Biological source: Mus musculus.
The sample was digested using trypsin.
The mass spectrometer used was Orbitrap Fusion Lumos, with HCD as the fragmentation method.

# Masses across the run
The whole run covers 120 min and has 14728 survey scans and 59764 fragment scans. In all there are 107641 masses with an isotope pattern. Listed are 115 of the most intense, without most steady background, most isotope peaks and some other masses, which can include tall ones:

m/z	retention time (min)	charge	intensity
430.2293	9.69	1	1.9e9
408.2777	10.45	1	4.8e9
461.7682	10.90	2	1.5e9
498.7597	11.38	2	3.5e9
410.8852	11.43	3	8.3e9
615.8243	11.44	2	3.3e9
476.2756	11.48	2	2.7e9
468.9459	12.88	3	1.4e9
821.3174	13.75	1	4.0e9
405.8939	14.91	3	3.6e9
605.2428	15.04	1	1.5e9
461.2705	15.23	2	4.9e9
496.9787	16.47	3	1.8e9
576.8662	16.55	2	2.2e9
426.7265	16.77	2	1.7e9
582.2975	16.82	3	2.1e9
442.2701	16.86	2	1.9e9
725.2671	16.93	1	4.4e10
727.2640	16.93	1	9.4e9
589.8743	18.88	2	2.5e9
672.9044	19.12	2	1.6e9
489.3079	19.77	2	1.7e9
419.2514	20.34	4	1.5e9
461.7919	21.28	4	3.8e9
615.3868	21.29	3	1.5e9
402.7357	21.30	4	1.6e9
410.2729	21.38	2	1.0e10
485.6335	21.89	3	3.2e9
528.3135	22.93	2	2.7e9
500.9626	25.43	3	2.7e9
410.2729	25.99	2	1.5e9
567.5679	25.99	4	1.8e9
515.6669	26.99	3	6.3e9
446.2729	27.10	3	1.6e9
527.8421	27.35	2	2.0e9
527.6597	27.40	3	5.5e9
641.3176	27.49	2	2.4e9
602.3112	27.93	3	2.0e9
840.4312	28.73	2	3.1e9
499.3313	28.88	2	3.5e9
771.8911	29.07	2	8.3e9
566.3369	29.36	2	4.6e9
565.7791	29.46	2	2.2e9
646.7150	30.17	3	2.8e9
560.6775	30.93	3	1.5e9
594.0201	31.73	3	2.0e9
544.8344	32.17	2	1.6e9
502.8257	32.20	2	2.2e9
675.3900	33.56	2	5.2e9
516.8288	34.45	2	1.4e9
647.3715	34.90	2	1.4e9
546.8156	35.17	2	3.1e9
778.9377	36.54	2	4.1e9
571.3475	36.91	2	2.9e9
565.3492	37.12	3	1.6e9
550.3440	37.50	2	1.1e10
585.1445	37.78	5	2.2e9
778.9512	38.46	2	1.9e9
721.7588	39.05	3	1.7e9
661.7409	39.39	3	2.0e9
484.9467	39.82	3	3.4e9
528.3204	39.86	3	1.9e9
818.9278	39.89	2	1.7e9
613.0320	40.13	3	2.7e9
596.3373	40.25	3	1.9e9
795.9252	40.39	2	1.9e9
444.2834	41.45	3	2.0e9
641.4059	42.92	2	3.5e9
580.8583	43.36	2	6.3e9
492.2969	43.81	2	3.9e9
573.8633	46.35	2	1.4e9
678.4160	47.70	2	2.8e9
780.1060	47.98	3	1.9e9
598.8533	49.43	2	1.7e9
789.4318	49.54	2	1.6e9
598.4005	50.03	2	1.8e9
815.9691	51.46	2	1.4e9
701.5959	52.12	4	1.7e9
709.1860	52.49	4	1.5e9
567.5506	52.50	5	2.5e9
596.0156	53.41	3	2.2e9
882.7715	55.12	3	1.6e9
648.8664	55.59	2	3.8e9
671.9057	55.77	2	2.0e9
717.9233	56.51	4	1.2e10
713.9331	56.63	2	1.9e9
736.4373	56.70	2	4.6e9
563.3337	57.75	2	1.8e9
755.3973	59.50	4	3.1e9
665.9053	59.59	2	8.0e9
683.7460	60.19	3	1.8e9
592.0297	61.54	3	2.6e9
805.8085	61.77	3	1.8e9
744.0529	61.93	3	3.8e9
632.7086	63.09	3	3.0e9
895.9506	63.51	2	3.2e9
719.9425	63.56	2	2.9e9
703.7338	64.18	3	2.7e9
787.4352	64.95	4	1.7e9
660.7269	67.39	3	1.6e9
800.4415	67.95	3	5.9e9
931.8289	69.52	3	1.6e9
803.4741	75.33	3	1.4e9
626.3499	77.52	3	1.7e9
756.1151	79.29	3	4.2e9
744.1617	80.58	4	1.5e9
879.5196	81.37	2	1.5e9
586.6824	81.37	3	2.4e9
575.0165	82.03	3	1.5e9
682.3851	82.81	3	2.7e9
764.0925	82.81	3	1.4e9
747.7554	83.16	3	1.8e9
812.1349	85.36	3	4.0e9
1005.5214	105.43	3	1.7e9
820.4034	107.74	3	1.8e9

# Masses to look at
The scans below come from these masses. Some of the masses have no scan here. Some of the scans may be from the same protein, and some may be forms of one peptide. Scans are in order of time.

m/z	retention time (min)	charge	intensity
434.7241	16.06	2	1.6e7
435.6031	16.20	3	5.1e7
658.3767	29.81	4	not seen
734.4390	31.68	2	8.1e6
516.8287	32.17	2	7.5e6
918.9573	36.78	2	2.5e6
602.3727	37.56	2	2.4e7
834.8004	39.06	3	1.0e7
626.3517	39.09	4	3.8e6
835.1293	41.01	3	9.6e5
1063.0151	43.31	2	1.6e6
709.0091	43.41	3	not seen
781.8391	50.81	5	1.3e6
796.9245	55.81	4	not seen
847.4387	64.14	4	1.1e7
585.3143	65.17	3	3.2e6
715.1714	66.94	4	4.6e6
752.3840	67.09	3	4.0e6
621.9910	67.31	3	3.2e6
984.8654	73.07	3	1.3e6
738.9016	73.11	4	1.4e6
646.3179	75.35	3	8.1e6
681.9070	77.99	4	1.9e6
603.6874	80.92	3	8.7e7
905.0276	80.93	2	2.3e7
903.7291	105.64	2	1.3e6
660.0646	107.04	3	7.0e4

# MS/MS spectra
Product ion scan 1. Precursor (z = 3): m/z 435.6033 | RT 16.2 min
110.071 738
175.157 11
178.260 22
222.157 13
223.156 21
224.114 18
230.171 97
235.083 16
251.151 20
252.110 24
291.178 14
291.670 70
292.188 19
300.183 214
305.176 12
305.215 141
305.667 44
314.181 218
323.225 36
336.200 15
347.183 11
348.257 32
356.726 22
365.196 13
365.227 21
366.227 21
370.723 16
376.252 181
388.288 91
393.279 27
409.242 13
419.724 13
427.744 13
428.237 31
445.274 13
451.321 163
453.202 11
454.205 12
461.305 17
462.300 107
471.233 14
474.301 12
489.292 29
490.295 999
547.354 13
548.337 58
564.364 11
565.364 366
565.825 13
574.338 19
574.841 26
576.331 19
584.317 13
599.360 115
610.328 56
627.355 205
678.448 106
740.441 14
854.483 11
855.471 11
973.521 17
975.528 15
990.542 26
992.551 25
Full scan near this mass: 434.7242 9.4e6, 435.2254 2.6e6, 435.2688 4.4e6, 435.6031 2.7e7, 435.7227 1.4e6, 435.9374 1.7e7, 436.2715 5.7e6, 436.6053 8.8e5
Top candidate: LVLWDINK[TMTpro]
ID confidence: 0.40
Other candidates: none
From: Estradiol 17-beta-dehydrogenase 11 (Hsd17b11, Q9EQ06) (or a close relative), if the peptide is right
Marked peaks:
451.321,y1
565.364,y2
678.448,y3
627.355,b5
740.441,b6
854.483,b7
547.354,y2-H2O
548.337,y2-NH3
599.360,a5
305.215,tag ion

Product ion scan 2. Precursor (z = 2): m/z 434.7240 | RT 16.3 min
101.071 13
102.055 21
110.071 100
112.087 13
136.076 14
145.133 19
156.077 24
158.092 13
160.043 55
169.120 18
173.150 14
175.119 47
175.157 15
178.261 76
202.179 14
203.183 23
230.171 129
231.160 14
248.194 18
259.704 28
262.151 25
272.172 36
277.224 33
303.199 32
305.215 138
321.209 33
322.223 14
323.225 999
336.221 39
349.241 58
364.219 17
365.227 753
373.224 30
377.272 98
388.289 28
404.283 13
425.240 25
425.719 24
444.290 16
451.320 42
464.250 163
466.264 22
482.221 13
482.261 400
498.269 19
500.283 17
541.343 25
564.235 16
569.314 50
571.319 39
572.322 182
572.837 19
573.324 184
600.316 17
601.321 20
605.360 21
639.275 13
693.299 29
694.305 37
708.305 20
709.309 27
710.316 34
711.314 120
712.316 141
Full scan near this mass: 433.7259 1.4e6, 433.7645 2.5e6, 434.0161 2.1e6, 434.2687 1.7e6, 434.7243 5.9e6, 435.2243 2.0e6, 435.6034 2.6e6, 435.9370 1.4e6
Top candidate: no reliable match

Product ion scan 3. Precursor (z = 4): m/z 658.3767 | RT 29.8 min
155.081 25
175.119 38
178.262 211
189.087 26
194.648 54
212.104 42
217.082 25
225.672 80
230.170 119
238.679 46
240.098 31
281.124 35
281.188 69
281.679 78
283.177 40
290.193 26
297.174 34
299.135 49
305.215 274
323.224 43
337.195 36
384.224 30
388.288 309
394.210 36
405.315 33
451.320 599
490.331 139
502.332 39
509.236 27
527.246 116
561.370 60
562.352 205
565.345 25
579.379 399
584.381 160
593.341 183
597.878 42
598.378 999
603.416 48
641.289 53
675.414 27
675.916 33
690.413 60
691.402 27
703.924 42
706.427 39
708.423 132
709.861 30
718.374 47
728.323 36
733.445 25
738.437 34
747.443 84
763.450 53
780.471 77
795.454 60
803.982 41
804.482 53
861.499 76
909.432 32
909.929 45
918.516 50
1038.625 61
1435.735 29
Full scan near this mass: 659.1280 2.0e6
Top candidate: K[TMTpro]C[Carbamidomethyl]IGK[TMTpro]PGGSLDNSEQK[TMTpro]
ID confidence: 0.60
Other candidates: [TMTpro]-KC[Carbamidomethyl]IGK[TMTpro]PGGSLDNSEQK[TMTpro] - 0.40
These differ only in where the modification sits.
From: Mitochondrial import inner membrane translocase subunit Tim13 (Timm13, P62075)
Marked peaks under the best match:
451.320,y1
579.379,y2
290.193,y2(2+)
708.423,y3
795.454,y4
1435.735,y11
718.374,y11(2+)
593.341,b2
297.174,b2(2+)
706.427,b3
763.450,b4
598.378,b5(2+)
675.414,b7(2+)
703.924,b8(2+)
747.443,b9(2+)
803.982,b10(2+)
861.499,b11(2+)
918.516,b12(2+)
561.370,y2-H2O
562.352,y2-NH3
281.679,y2-NH3(2+)
690.413,y3-H2O
691.402,y3-NH3
709.861,y11-NH3(2+)
738.437,b9-H2O(2+)
405.315,a1
565.345,a2
155.081,internal PG
189.087,internal SE-CO
212.104,internal PGG
217.082,internal SE
299.135,internal PGGS
490.331,internal GK[TMTpro]
527.246,internal PGGSLD
603.416,internal IGK[TMTpro]
305.215,tag ion
675.916,b7(2+) M+1
804.482,b10(2+) M+1

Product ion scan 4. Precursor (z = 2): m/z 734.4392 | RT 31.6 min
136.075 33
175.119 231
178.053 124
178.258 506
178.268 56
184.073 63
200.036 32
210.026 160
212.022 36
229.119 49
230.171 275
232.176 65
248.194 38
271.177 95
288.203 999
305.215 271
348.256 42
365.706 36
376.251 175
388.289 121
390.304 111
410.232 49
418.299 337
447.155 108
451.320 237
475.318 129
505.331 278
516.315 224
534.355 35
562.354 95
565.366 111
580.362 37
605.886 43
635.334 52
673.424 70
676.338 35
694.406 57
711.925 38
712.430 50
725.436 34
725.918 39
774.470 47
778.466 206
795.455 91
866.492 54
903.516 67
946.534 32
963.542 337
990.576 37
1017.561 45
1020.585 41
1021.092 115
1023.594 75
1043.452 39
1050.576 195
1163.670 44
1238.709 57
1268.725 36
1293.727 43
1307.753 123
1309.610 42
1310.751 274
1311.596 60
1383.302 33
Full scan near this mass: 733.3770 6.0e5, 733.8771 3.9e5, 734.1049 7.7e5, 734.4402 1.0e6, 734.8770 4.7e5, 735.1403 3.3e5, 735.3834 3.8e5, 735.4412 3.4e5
Top candidate: [TMTpro]-LSPATENK[TMTpro]
ID confidence: 0.99
Other candidates: none
From: Nuclear pore complex protein Nup93 (Nup93, Q8BJ71)
Marked peaks:
451.320,y1
565.366,y2
694.406,y3
795.455,y4
866.492,y5
963.542,y6
1050.576,y7
418.299,b1
505.331,b2
673.424,b4
774.470,b5
903.516,b6
1017.561,b7
390.304,a1
725.436,p-H2O(2+)
725.918,p-NH3(2+)
305.215,tag ion

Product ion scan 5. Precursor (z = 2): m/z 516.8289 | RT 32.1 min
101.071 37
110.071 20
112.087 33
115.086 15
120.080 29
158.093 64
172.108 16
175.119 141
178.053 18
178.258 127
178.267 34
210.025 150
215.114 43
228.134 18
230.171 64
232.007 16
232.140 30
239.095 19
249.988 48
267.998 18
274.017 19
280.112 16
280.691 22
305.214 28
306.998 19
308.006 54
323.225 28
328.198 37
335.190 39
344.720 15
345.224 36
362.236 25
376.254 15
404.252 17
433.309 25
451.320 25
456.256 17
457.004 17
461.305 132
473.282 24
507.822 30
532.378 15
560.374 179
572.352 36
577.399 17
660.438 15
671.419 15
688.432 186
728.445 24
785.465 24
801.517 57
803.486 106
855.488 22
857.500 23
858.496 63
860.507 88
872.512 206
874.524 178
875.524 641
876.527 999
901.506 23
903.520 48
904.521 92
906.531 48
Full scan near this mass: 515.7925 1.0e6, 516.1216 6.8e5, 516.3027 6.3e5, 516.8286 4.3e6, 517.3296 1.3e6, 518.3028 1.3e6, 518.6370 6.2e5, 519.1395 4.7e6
Top candidate: [TMTpro]-GVVQLGR
ID confidence: 0.99
Other candidates: none
From: Complement component C9 (C9, P06683)
Marked peaks:
175.119,y1
232.140,y2
345.224,y3
473.282,y4
572.352,y5
671.419,y6
362.236,b1
461.305,b2
560.374,b3
688.432,b4
801.517,b5
158.093,y1-NH3
215.114,y2-NH3
328.198,y3-NH3
456.256,y4-NH3
433.309,a2
532.378,a3
660.438,a4
507.822,p-H2O(2+)
101.071,immonium Q
112.087,immonium R-NH3
305.214,tag ion

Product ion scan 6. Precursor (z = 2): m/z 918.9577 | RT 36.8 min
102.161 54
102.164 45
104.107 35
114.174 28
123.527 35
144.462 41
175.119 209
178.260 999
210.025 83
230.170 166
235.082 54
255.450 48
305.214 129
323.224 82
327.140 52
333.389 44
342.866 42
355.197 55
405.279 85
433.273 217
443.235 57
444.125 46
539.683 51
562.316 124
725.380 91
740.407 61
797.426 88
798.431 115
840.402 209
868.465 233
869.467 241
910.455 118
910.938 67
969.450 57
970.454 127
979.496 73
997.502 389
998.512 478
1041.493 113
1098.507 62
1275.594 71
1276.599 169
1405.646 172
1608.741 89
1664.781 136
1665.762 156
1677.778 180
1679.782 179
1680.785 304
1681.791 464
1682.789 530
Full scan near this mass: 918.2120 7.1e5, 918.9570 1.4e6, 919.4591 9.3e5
Top candidate: unidentified

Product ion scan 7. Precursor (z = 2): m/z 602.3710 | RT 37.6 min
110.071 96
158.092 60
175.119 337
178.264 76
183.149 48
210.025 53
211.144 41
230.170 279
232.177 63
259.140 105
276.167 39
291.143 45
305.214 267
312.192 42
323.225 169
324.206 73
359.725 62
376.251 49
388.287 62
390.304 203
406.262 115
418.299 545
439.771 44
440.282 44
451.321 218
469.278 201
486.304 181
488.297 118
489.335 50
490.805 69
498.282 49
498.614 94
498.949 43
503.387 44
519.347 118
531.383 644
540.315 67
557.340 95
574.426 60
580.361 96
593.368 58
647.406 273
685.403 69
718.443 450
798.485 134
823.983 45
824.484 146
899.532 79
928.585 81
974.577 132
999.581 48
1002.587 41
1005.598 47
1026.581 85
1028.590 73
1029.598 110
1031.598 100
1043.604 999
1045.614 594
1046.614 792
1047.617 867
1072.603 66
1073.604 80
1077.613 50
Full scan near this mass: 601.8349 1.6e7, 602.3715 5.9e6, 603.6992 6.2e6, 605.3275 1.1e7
Top candidate: [TMTpro]-TLQAPLTR
ID confidence: 0.99
Other candidates: none
From: Iron-sulfur cluster co-chaperone protein HscB (Hscb, Q8K3A0)
Marked peaks:
175.119,y1
276.167,y2
486.304,y4
557.340,y5
685.403,y6
798.485,y7
406.262,b1
519.347,b2
647.406,b3
718.443,b4
928.585,b6
158.092,y1-NH3
259.140,y2-NH3
469.278,y4-NH3
540.315,y5-NH3
593.368,p-H2O(2+)
312.192,internal PLT
305.214,tag ion

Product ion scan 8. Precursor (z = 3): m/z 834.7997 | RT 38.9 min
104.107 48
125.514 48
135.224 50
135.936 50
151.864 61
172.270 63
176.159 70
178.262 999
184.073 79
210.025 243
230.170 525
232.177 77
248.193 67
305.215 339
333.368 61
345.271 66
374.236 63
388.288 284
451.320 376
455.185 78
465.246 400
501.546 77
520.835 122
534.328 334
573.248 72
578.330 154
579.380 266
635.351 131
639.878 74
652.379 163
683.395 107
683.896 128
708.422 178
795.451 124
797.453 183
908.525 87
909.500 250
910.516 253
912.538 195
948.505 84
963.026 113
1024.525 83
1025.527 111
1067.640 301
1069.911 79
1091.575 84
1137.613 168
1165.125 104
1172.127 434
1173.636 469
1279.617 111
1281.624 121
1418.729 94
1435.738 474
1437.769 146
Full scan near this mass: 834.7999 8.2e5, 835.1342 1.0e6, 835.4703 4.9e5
Top candidate: [TMTpro]-C[Carbamidomethyl]IGK[TMTpro]PGGSLDNSEQK[TMTpro]
ID confidence: 0.99
Other candidates: none
From: Mitochondrial import inner membrane translocase subunit Tim13 (Timm13, P62075)
Marked peaks:
451.320,y1
579.380,y2
708.422,y3
795.451,y4
909.500,y5
1024.525,y6
1137.613,y7
1435.738,y11
963.026,y13(2+)
465.246,b1
578.330,b2
635.351,b3
534.328,b4(2+)
639.878,b7(2+)
683.395,b8(2+)
797.453,b10(2+)
305.215,tag ion
683.896,b8(2+) M+1

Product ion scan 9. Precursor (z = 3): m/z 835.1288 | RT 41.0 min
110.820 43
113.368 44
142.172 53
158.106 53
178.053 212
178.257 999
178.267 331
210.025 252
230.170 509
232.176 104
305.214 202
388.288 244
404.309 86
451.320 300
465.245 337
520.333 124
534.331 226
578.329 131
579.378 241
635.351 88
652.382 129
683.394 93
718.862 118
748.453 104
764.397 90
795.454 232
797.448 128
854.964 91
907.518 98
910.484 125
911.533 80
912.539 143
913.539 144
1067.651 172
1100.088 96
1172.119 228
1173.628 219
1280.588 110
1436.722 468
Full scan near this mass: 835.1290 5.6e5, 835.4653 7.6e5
Compared with scan 8, the neutral mass is about 0.99 Da heavier. Recurring here: that scan's b2, b3, b4(2+), b8(2+), b10(2+), y1, y2 and y4. Shifted by that mass: that scan's y5 to 910.484, y11 to 1436.722.
Top candidate: [TMTpro]-C[Carbamidomethyl]IGK[TMTpro]PGGSLDN[Deamidated]SEQK[TMTpro]
ID confidence: 0.99
Other candidates: none
From: Mitochondrial import inner membrane translocase subunit Tim13 (Timm13, P62075)
Marked peaks:
451.320,y1
579.378,y2
795.454,y4
910.484,y5
1436.722,y11
718.862,y11(2+)
465.245,b1
578.329,b2
635.351,b3
1067.651,b4
534.331,b4(2+)
683.394,b8(2+)
797.448,b10(2+)
854.964,b11(2+)
305.214,tag ion

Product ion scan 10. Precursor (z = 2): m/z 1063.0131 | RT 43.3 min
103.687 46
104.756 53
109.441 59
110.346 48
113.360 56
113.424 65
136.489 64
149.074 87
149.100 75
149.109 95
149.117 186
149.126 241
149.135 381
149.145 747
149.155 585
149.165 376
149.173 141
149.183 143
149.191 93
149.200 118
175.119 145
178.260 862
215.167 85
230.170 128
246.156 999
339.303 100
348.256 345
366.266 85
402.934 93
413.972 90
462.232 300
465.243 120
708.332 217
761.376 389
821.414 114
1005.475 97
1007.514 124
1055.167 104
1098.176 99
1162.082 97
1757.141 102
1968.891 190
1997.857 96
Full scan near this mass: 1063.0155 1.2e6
Top candidate: [TMTpro]-C[Carbamidomethyl]QDLSVNQDLADTDAR
ID confidence: 0.99
Other candidates: none
From: Annexin A1 (Anxa1, P10107)
Marked peaks:
175.119,y1
246.156,y2
462.232,y4
761.376,y7
465.243,b1
708.332,b3
821.414,b4
1007.514,b6

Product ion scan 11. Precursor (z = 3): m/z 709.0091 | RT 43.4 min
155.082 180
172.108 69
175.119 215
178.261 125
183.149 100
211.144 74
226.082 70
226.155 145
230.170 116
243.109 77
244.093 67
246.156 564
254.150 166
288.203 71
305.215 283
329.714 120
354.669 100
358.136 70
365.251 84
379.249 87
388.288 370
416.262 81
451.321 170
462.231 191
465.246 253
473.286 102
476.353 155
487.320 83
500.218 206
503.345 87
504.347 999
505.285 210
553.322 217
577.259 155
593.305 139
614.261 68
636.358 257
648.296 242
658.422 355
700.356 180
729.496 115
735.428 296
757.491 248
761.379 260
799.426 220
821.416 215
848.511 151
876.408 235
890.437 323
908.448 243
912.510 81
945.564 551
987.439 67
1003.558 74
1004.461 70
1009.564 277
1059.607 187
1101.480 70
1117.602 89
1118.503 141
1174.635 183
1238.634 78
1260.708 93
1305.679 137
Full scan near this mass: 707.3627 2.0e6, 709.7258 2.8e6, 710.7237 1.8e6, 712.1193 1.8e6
The same neutral mass as scan 10, in a different charge state and at about the same time. Shared peaks include scan 10's b1, b4, y1, y2, y4 and y7.
Top candidate: [TMTpro]-C[Carbamidomethyl]QDLSVNQDLADTDAR
ID confidence: 0.99
Other candidates: none
From: Annexin A1 (Anxa1, P10107)
Marked peaks:
175.119,y1
246.156,y2
462.231,y4
577.259,y5
648.296,y6
761.379,y7
876.408,y8
1004.461,y9
1118.503,y10
465.246,b1
593.305,b2
821.416,b4
908.448,b5
987.439,y9-NH3
1101.480,y10-NH3
890.437,b5-H2O
358.136,internal NQD
305.215,tag ion

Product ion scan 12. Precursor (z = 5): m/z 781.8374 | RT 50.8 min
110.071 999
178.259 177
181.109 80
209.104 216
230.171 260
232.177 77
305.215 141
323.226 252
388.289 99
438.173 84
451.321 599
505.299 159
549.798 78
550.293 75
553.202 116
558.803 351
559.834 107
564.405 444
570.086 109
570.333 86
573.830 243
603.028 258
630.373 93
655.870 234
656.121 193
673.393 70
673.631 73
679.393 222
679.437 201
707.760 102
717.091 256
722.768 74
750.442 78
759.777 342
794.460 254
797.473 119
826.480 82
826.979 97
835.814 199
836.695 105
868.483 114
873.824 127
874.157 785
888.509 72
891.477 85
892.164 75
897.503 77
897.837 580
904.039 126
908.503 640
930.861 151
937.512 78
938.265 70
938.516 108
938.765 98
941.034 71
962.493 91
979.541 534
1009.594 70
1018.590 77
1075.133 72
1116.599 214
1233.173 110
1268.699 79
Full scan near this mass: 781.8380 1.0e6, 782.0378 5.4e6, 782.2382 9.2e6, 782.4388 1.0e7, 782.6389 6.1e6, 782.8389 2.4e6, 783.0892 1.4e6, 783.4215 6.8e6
Top candidate: [TMTpro]-ALTDELAALGRTGVRTSC[Carbamidomethyl]LC[Carbamidomethyl]PNFINTGFIK[TMTpro] with an M+1 precursor
ID confidence: 0.40
Other candidates: [TMTpro]-REFLEYHRPPGAVHTC[Carbamidomethyl]GGPGAFHLIVHLK[TMTpro] with an M+1 precursor - 0.05
The evidence is split between these peptides.
From: Estradiol 17-beta-dehydrogenase 11 (Hsd17b11, Q9EQ06), if the peptide is right
Marked peaks under the best match:
451.321,y1
564.405,y2
679.393,y9(2+)
1116.599,y16(2+)
1018.590,b7
305.215,tag ion

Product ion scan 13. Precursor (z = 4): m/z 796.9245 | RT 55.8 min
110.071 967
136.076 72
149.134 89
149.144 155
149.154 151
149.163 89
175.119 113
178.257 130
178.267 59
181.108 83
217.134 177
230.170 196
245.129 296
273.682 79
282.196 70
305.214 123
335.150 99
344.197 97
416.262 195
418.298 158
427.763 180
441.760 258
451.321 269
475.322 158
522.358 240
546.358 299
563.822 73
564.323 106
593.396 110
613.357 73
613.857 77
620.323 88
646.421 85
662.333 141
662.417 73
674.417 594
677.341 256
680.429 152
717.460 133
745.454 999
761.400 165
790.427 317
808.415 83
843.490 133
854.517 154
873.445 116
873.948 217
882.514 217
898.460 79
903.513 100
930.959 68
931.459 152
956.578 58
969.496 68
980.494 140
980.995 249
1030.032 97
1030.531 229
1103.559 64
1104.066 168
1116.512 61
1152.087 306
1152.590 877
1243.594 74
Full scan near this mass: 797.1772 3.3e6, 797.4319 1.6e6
Top candidate: [TMTpro]-LGAQAHPFVVDC[Carbamidomethyl]SQREEIYSAAK[TMTpro]
ID confidence: 0.99
Other candidates: none
From: Estradiol 17-beta-dehydrogenase 11 (Hsd17b11, Q9EQ06)
Marked peaks:
451.321,y1
522.358,y2
593.396,y3
680.429,y4
843.490,y5
956.578,y6
873.445,y12(2+)
930.959,y13(2+)
980.494,y14(2+)
1030.032,y15(2+)
1103.559,y16(2+)
1152.087,y17(2+)
418.298,b1
475.322,b2
546.358,b3
674.417,b4
745.454,b5
882.514,b6
441.760,b6(2+)
563.822,b8(2+)
613.357,b9(2+)
662.417,y4-H2O
646.421,a4
717.460,a5
854.517,a6
217.134,internal PF-CO
245.129,internal PF
344.197,internal PFV
110.071,immonium H
136.076,immonium Y
305.214,tag ion
613.857,b9(2+) M+1
873.948,y12(2+) M+1
980.995,y14(2+) M+1
1030.531,y15(2+) M+1
Likely co-fragmented peptide: [TMTpro]-AEDGILENGTDAHVMDLQR, charge 3, m/z 796.73; its peaks: y1 175.119, y3 416.262, b3 620.323, y5 662.333, b4 677.341, y6 761.400, b5 790.427, y7 898.460, b6 903.513, y8 969.496

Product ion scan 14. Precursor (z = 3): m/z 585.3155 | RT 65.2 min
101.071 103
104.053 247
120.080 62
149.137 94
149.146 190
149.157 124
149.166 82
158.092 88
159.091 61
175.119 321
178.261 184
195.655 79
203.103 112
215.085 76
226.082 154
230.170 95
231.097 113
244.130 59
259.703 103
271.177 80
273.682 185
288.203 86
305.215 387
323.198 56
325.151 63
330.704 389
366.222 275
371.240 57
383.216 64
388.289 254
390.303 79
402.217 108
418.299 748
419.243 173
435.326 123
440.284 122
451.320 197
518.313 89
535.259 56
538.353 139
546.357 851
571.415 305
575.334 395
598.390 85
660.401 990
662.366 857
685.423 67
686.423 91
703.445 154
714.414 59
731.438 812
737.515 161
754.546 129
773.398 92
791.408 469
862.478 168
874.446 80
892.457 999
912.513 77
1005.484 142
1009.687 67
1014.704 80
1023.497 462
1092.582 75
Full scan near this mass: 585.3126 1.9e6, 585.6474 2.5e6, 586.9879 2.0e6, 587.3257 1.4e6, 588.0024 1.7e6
Top candidate: [TMTpro]-LQNAMTESGVMLR
ID confidence: 0.99
Other candidates: none
From: Large ribosomal subunit protein uL18m (Mrpl18, Q9CQL5)
Marked peaks:
175.119,y1
288.203,y2
419.243,y3
518.313,y4
575.334,y5
662.366,y6
791.408,y7
892.457,y8
1023.497,y9
418.299,b1
546.357,b2
660.401,b3
731.438,b4
862.478,b5
158.092,y1-NH3
271.177,y2-NH3
402.217,y3-NH3
773.398,y7-H2O
874.446,y8-H2O
1005.484,y9-H2O
714.414,b4-NH3
390.303,a1
703.445,a4
203.103,internal TE-CO
231.097,internal TE
244.130,internal SGV
101.071,immonium Q
104.053,immonium M
305.215,tag ion

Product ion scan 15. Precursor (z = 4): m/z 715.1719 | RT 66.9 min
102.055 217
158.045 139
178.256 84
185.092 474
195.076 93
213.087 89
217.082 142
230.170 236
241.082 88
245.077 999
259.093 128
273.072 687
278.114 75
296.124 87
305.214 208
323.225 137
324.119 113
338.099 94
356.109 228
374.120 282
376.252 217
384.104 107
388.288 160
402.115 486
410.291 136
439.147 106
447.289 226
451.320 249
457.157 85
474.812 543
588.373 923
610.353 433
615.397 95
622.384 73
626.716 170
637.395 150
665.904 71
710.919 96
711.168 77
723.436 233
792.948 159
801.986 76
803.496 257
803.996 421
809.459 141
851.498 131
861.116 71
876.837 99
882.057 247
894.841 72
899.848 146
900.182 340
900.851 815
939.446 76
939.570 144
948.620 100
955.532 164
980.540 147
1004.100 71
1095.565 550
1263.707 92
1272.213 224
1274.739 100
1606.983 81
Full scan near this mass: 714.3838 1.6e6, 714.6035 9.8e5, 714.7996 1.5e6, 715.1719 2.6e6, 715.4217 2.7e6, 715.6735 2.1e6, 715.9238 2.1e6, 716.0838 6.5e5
Top candidate: [TMTpro]-AAYLQEN[Deamidated]GK[TMTpro]PLDEVLRK[TMTpro]
ID confidence: 0.98
Other candidates: none
From: Annexin A1 (Anxa1, P10107)
Marked peaks:
451.320,y1
410.291,y4(2+)
948.620,y5
474.812,y5(2+)
637.395,y8(2+)
882.057,y10(2+)
588.373,y10(3+)
939.570,y11(2+)
626.716,y11(3+)
1004.100,y12(2+)
376.252,b1
447.289,b2
610.353,b3
723.436,b4
851.498,b5
980.540,b6
1095.565,b7
792.948,b9(2+)
955.532,b12(2+)
710.919,p-NH3(4+)
102.055,immonium E
305.214,tag ion
711.168,p-NH3(4+) M+1

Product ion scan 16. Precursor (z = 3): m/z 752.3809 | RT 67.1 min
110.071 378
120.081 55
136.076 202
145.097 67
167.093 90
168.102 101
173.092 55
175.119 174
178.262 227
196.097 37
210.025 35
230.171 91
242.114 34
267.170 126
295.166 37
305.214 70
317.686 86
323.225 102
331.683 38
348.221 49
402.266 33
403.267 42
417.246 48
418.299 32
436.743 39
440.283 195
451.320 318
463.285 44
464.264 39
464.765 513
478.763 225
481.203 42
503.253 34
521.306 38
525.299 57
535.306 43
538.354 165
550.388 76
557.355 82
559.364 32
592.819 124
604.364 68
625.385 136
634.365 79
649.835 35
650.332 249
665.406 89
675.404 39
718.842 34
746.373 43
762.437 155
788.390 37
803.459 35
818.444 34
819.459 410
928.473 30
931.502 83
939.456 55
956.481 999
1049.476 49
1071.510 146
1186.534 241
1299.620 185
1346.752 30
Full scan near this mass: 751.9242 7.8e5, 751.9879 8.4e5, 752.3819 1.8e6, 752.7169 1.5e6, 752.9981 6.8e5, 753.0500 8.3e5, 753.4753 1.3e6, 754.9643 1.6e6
Top candidate: [TMTpro]-LADAQSEAAM[Oxidation]EEIEATVR with an M+1 precursor
ID confidence: 0.45
Other candidates: none
From: Iron-sulfur cluster co-chaperone protein HscB (Hscb, Q8K3A0), if the peptide is right
Marked peaks:
175.119,y1
418.299,b1
604.364,b3
675.404,b4
803.459,b5
928.473,y8-H2O
746.373,p-NH3(3+)
305.214,tag ion

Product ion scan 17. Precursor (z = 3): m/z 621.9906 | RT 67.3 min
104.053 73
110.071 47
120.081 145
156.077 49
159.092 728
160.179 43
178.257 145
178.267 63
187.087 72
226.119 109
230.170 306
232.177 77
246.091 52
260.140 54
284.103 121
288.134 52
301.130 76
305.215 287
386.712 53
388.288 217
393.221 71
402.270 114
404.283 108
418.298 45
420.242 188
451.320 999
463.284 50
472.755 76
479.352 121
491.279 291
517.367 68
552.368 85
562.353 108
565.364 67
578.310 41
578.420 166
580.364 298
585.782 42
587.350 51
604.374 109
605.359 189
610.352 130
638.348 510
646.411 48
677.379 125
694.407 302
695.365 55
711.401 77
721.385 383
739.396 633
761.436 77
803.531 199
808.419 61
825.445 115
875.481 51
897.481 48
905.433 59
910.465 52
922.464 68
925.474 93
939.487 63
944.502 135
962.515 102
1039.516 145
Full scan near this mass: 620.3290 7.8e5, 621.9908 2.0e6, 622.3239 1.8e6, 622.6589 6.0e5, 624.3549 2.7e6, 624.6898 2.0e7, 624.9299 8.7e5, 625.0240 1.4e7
Top candidate: [TMTpro]-DAFTWNMNEK[TMTpro]
ID confidence: 0.99
Other candidates: none
From: SWI/SNF-related matrix-associated actin-dependent regulator of chromatin subfamily B member 1 (Smarcb1, Q9Z0H3)
Marked peaks:
451.320,y1
580.364,y2
694.407,y3
825.445,y4
939.487,y5
420.242,b1
491.279,b2
638.348,b3
739.396,b4
925.474,b5
1039.516,b6
562.353,y2-H2O
677.379,y3-NH3
808.419,y4-NH3
922.464,y5-NH3
721.385,b4-H2O
463.284,a2
610.352,a3
711.401,a4
897.481,a5
246.091,internal NM
260.140,internal TW-CO
288.134,internal TW
301.130,internal WN
104.053,immonium M
120.081,immonium F
159.092,immonium W
305.215,tag ion

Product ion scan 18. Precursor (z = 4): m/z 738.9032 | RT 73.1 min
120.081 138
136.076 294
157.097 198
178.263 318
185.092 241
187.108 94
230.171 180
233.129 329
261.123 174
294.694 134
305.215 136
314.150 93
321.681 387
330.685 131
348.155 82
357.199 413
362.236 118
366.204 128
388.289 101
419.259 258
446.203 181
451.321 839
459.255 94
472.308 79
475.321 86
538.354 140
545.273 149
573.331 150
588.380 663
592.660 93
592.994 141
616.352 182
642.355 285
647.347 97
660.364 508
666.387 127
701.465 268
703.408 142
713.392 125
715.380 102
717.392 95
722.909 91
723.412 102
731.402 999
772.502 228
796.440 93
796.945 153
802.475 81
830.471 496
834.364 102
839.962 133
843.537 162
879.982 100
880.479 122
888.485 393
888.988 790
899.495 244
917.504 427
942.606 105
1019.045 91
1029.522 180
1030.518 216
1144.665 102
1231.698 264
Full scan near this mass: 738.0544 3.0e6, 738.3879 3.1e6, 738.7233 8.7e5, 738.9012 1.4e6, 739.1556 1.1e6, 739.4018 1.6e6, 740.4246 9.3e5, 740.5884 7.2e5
Top candidate: [TMTpro]-GGPGSAVSPYPSFNVSSDVAALHK[TMTpro]
ID confidence: 0.99
Other candidates: none
From: Annexin A1 (Anxa1, P10107)
Marked peaks:
451.321,y1
588.380,y2
294.694,y2(2+)
701.465,y3
772.502,y4
843.537,y5
942.606,y6
1144.665,y8
1231.698,y9
616.352,y9(2+)
722.909,y11(2+)
796.440,y12(2+)
839.962,y13(2+)
888.485,y14(2+)
592.660,y14(3+)
362.236,b1
419.259,b2
573.331,b4
660.364,b5
731.402,b6
830.471,b7
917.504,b8
642.355,b5-H2O
713.392,b6-H2O
899.495,b8-H2O
703.408,a6
802.475,a7
157.097,internal SP-CO
185.092,internal SP
187.108,internal VS
233.129,internal PY-CO
261.123,internal PY
348.155,internal SPY
446.203,internal PSFN
545.273,internal PSFNV
120.081,immonium F
136.076,immonium Y
305.215,tag ion
592.994,y14(3+) M+1
723.412,y11(2+) M+1
796.945,y12(2+) M+1
888.988,y14(2+) M+1

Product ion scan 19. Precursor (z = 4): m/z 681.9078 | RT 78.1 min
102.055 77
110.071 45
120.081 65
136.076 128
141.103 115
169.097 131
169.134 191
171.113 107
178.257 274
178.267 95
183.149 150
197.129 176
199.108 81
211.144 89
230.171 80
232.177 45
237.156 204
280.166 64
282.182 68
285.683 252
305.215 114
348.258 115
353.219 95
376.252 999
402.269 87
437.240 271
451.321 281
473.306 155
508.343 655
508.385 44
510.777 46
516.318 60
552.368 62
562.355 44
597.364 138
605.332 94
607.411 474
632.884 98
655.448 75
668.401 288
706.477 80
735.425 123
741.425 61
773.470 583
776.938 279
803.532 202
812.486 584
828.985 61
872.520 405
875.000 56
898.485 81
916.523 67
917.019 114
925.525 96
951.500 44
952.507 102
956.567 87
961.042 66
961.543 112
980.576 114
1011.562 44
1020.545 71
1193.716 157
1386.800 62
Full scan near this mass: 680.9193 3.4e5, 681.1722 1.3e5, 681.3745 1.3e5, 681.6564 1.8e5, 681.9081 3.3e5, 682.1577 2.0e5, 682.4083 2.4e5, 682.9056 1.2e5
Top candidate: no confident match

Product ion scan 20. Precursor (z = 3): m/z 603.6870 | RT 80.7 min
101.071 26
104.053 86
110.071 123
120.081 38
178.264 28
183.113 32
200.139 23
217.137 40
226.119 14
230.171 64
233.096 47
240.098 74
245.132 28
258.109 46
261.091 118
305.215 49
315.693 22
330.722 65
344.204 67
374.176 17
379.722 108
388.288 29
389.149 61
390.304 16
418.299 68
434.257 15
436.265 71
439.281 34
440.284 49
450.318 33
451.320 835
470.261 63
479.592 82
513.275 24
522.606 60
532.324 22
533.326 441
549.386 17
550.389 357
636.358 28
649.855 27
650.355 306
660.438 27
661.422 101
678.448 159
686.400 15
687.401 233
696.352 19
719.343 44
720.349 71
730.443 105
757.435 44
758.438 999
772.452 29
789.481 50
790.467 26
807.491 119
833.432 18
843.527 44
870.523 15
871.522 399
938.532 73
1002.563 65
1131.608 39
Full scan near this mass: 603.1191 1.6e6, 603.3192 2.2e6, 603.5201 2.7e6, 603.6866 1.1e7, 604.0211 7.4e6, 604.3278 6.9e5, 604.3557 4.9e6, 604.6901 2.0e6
Top candidate: [TMTpro]-LDPGAIMEQVK[TMTpro]
ID confidence: 0.99
Other candidates: none
From: Mitochondrial import inner membrane translocase subunit Tim13 (Timm13, P62075)
Marked peaks:
451.320,y1
550.389,y2
678.448,y3
807.491,y4
938.532,y5
418.299,b1
533.326,b2
687.401,b4
758.438,b5
871.522,b6
1002.563,b7
1131.608,b8
660.438,y3-H2O
661.422,y3-NH3
789.481,y4-H2O
790.467,y4-NH3
390.304,a1
730.443,a5
843.527,a6
217.137,internal IM-CO
226.119,internal PGA
233.096,internal ME-CO
240.098,internal EQ-H2O
245.132,internal IM
258.109,internal EQ
261.091,internal ME
374.176,internal IME
389.149,internal MEQ
101.071,immonium Q
104.053,immonium M
305.215,tag ion

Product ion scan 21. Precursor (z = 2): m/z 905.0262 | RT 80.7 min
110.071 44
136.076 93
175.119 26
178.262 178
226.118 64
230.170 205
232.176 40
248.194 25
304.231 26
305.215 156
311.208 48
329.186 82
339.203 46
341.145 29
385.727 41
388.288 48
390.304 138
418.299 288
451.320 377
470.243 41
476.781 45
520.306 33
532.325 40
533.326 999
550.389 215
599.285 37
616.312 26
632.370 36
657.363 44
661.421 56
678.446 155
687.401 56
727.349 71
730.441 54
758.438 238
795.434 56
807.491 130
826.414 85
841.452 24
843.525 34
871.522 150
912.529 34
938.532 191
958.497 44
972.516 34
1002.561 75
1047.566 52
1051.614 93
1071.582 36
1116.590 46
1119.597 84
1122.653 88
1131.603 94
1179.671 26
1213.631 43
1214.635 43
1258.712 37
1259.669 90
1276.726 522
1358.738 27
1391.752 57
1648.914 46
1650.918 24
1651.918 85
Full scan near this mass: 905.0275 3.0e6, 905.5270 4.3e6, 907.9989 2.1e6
The same neutral mass as scan 20, at another charge and at about the same time. The peaks in common include scan 20's b6, b7, b8, y1, y2, y3, y4 and y5.
Top candidate: [TMTpro]-LDPGAIMEQVK[TMTpro]
ID confidence: 0.99
Other candidates: none
From: Mitochondrial import inner membrane translocase subunit Tim13 (Timm13, P62075)
Marked peaks:
451.320,y1
550.389,y2
678.446,y3
807.491,y4
938.532,y5
1051.614,y6
1122.653,y7
1179.671,y8
1276.726,y9
1391.752,y10
418.299,b1
533.326,b2
687.401,b4
758.438,b5
871.522,b6
1002.561,b7
1131.603,b8
1259.669,b9
1358.738,b10
661.421,y3-NH3
1258.712,y9-H2O
390.304,a1
730.441,a5
843.525,a6
226.118,internal PGA
339.203,internal PGAI
341.145,internal DPGA
470.243,internal PGAIM
599.285,internal PGAIME
305.215,tag ion

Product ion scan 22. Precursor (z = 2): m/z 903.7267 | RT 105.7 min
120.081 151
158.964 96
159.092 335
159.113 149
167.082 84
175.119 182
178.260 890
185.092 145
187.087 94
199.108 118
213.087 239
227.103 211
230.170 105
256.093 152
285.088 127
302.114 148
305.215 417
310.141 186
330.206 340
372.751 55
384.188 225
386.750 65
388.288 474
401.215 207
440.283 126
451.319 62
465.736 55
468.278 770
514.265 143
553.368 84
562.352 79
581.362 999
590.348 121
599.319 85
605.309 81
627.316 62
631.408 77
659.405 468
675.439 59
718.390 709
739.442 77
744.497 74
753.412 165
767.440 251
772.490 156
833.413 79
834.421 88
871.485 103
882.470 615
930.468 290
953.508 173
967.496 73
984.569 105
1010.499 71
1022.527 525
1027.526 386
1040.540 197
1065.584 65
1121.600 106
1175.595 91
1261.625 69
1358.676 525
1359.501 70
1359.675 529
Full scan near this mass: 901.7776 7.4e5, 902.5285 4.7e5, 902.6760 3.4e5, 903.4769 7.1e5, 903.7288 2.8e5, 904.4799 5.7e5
Top candidate: no reliable match
Some peaks fit a peptide that may have been co-isolated: [TMTpro]-YLWDASVEPDPEK[TMTpro]IPSFPPDLGFPER, charge 4, m/z 903.23; its peaks: y1 175.119, y3 401.215, b2 581.362, y5 605.309, y6 718.390, b3 767.440, y7 833.413, b4 882.470, y8 930.468, b5 953.508, y9 1027.526, b6 1040.540, y11 1261.625, y12 1358.676

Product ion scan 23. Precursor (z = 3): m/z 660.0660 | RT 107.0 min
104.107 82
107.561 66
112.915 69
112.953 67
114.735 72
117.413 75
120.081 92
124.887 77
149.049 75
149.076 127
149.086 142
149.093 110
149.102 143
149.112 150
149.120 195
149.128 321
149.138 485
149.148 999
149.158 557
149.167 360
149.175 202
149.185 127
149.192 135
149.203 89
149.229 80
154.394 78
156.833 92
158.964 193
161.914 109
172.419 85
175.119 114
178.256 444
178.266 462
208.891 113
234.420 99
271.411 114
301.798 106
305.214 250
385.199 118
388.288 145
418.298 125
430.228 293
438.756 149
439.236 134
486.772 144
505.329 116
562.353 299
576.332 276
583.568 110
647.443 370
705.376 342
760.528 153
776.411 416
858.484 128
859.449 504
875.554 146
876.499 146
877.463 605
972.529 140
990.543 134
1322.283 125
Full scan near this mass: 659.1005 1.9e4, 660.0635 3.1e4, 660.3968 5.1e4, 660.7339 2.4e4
Top candidate: [TMTpro]-GVDEATIIDILT[Dehydrated]K[TMTpro]
ID confidence: 0.90
Other candidates: none
From: Annexin A1 (Anxa1, P10107)
Marked peaks:
647.443,y3
760.528,y4
875.554,y5
576.332,b3
705.376,b4
776.411,b5
877.463,b6
990.543,b7
859.449,b6-H2O
972.529,b7-H2O
305.214,tag ion

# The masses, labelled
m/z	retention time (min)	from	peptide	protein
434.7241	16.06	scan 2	unknown	-
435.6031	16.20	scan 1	LVLWDINK[TMTpro] (only a guess)	Hsd17b11 (or a close relative), if the peptide is right
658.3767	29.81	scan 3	K[TMTpro]C[Carbamidomethyl]IGK[TMTpro]PGGSLDNSEQK[TMTpro] (site uncertain)	Timm13
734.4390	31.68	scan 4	[TMTpro]-LSPATENK[TMTpro]	Nup93
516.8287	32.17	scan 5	[TMTpro]-GVVQLGR	C9
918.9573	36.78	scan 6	unknown	-
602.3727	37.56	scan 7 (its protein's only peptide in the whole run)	[TMTpro]-TLQAPLTR	Hscb (rests on one peptide)
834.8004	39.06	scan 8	[TMTpro]-C[Carbamidomethyl]IGK[TMTpro]PGGSLDNSEQK[TMTpro]	Timm13
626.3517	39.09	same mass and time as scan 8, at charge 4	[TMTpro]-C[Carbamidomethyl]IGK[TMTpro]PGGSLDNSEQK[TMTpro]	Timm13
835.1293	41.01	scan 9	[TMTpro]-C[Carbamidomethyl]IGK[TMTpro]PGGSLDN[Deamidated]SEQK[TMTpro]	Timm13
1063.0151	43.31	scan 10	[TMTpro]-C[Carbamidomethyl]QDLSVNQDLADTDAR	Anxa1
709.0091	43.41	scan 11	[TMTpro]-C[Carbamidomethyl]QDLSVNQDLADTDAR	Anxa1
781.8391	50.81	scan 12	[TMTpro]-ALTDELAALGRTGVRTSC[Carbamidomethyl]LC[Carbamidomethyl]PNFINTGFIK[TMTpro] with an M+1 precursor (only a guess)	Hsd17b11, if the peptide is right
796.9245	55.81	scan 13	[TMTpro]-LGAQAHPFVVDC[Carbamidomethyl]SQREEIYSAAK[TMTpro]	Hsd17b11
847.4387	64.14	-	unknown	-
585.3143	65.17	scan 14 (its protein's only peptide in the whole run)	[TMTpro]-LQNAMTESGVMLR	Mrpl18 (rests on one peptide)
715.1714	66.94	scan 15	[TMTpro]-AAYLQEN[Deamidated]GK[TMTpro]PLDEVLRK[TMTpro]	Anxa1
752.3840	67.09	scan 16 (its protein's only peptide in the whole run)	[TMTpro]-LADAQSEAAM[Oxidation]EEIEATVR with an M+1 precursor (only a guess)	Hscb, if the peptide is right (rests on one peptide)
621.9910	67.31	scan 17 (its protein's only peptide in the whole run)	[TMTpro]-DAFTWNMNEK[TMTpro]	Smarcb1 (rests on one peptide)
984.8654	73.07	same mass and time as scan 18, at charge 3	[TMTpro]-GGPGSAVSPYPSFNVSSDVAALHK[TMTpro]	Anxa1
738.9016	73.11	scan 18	[TMTpro]-GGPGSAVSPYPSFNVSSDVAALHK[TMTpro]	Anxa1
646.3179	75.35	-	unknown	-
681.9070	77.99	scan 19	unknown	-
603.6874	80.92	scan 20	[TMTpro]-LDPGAIMEQVK[TMTpro]	Timm13
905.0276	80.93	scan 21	[TMTpro]-LDPGAIMEQVK[TMTpro]	Timm13
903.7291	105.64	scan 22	unknown	-
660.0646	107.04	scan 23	[TMTpro]-GVDEATIIDILT[Dehydrated]K[TMTpro]	Anxa1

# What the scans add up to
- Scans 3, 8, 9, 20 and 21: 3 peptides of Mitochondrial import inner membrane translocase subunit Tim13 (Timm13, P62075). These scans cover residues 17-27 and 49-64 of its 95 residues.
- Scans 10, 11, 15, 18 and 23: 4 peptides of Annexin A1 (Anxa1, P10107). These scans cover residues 30-53, 59-71, 82-98 and 189-204 of its 346 residues.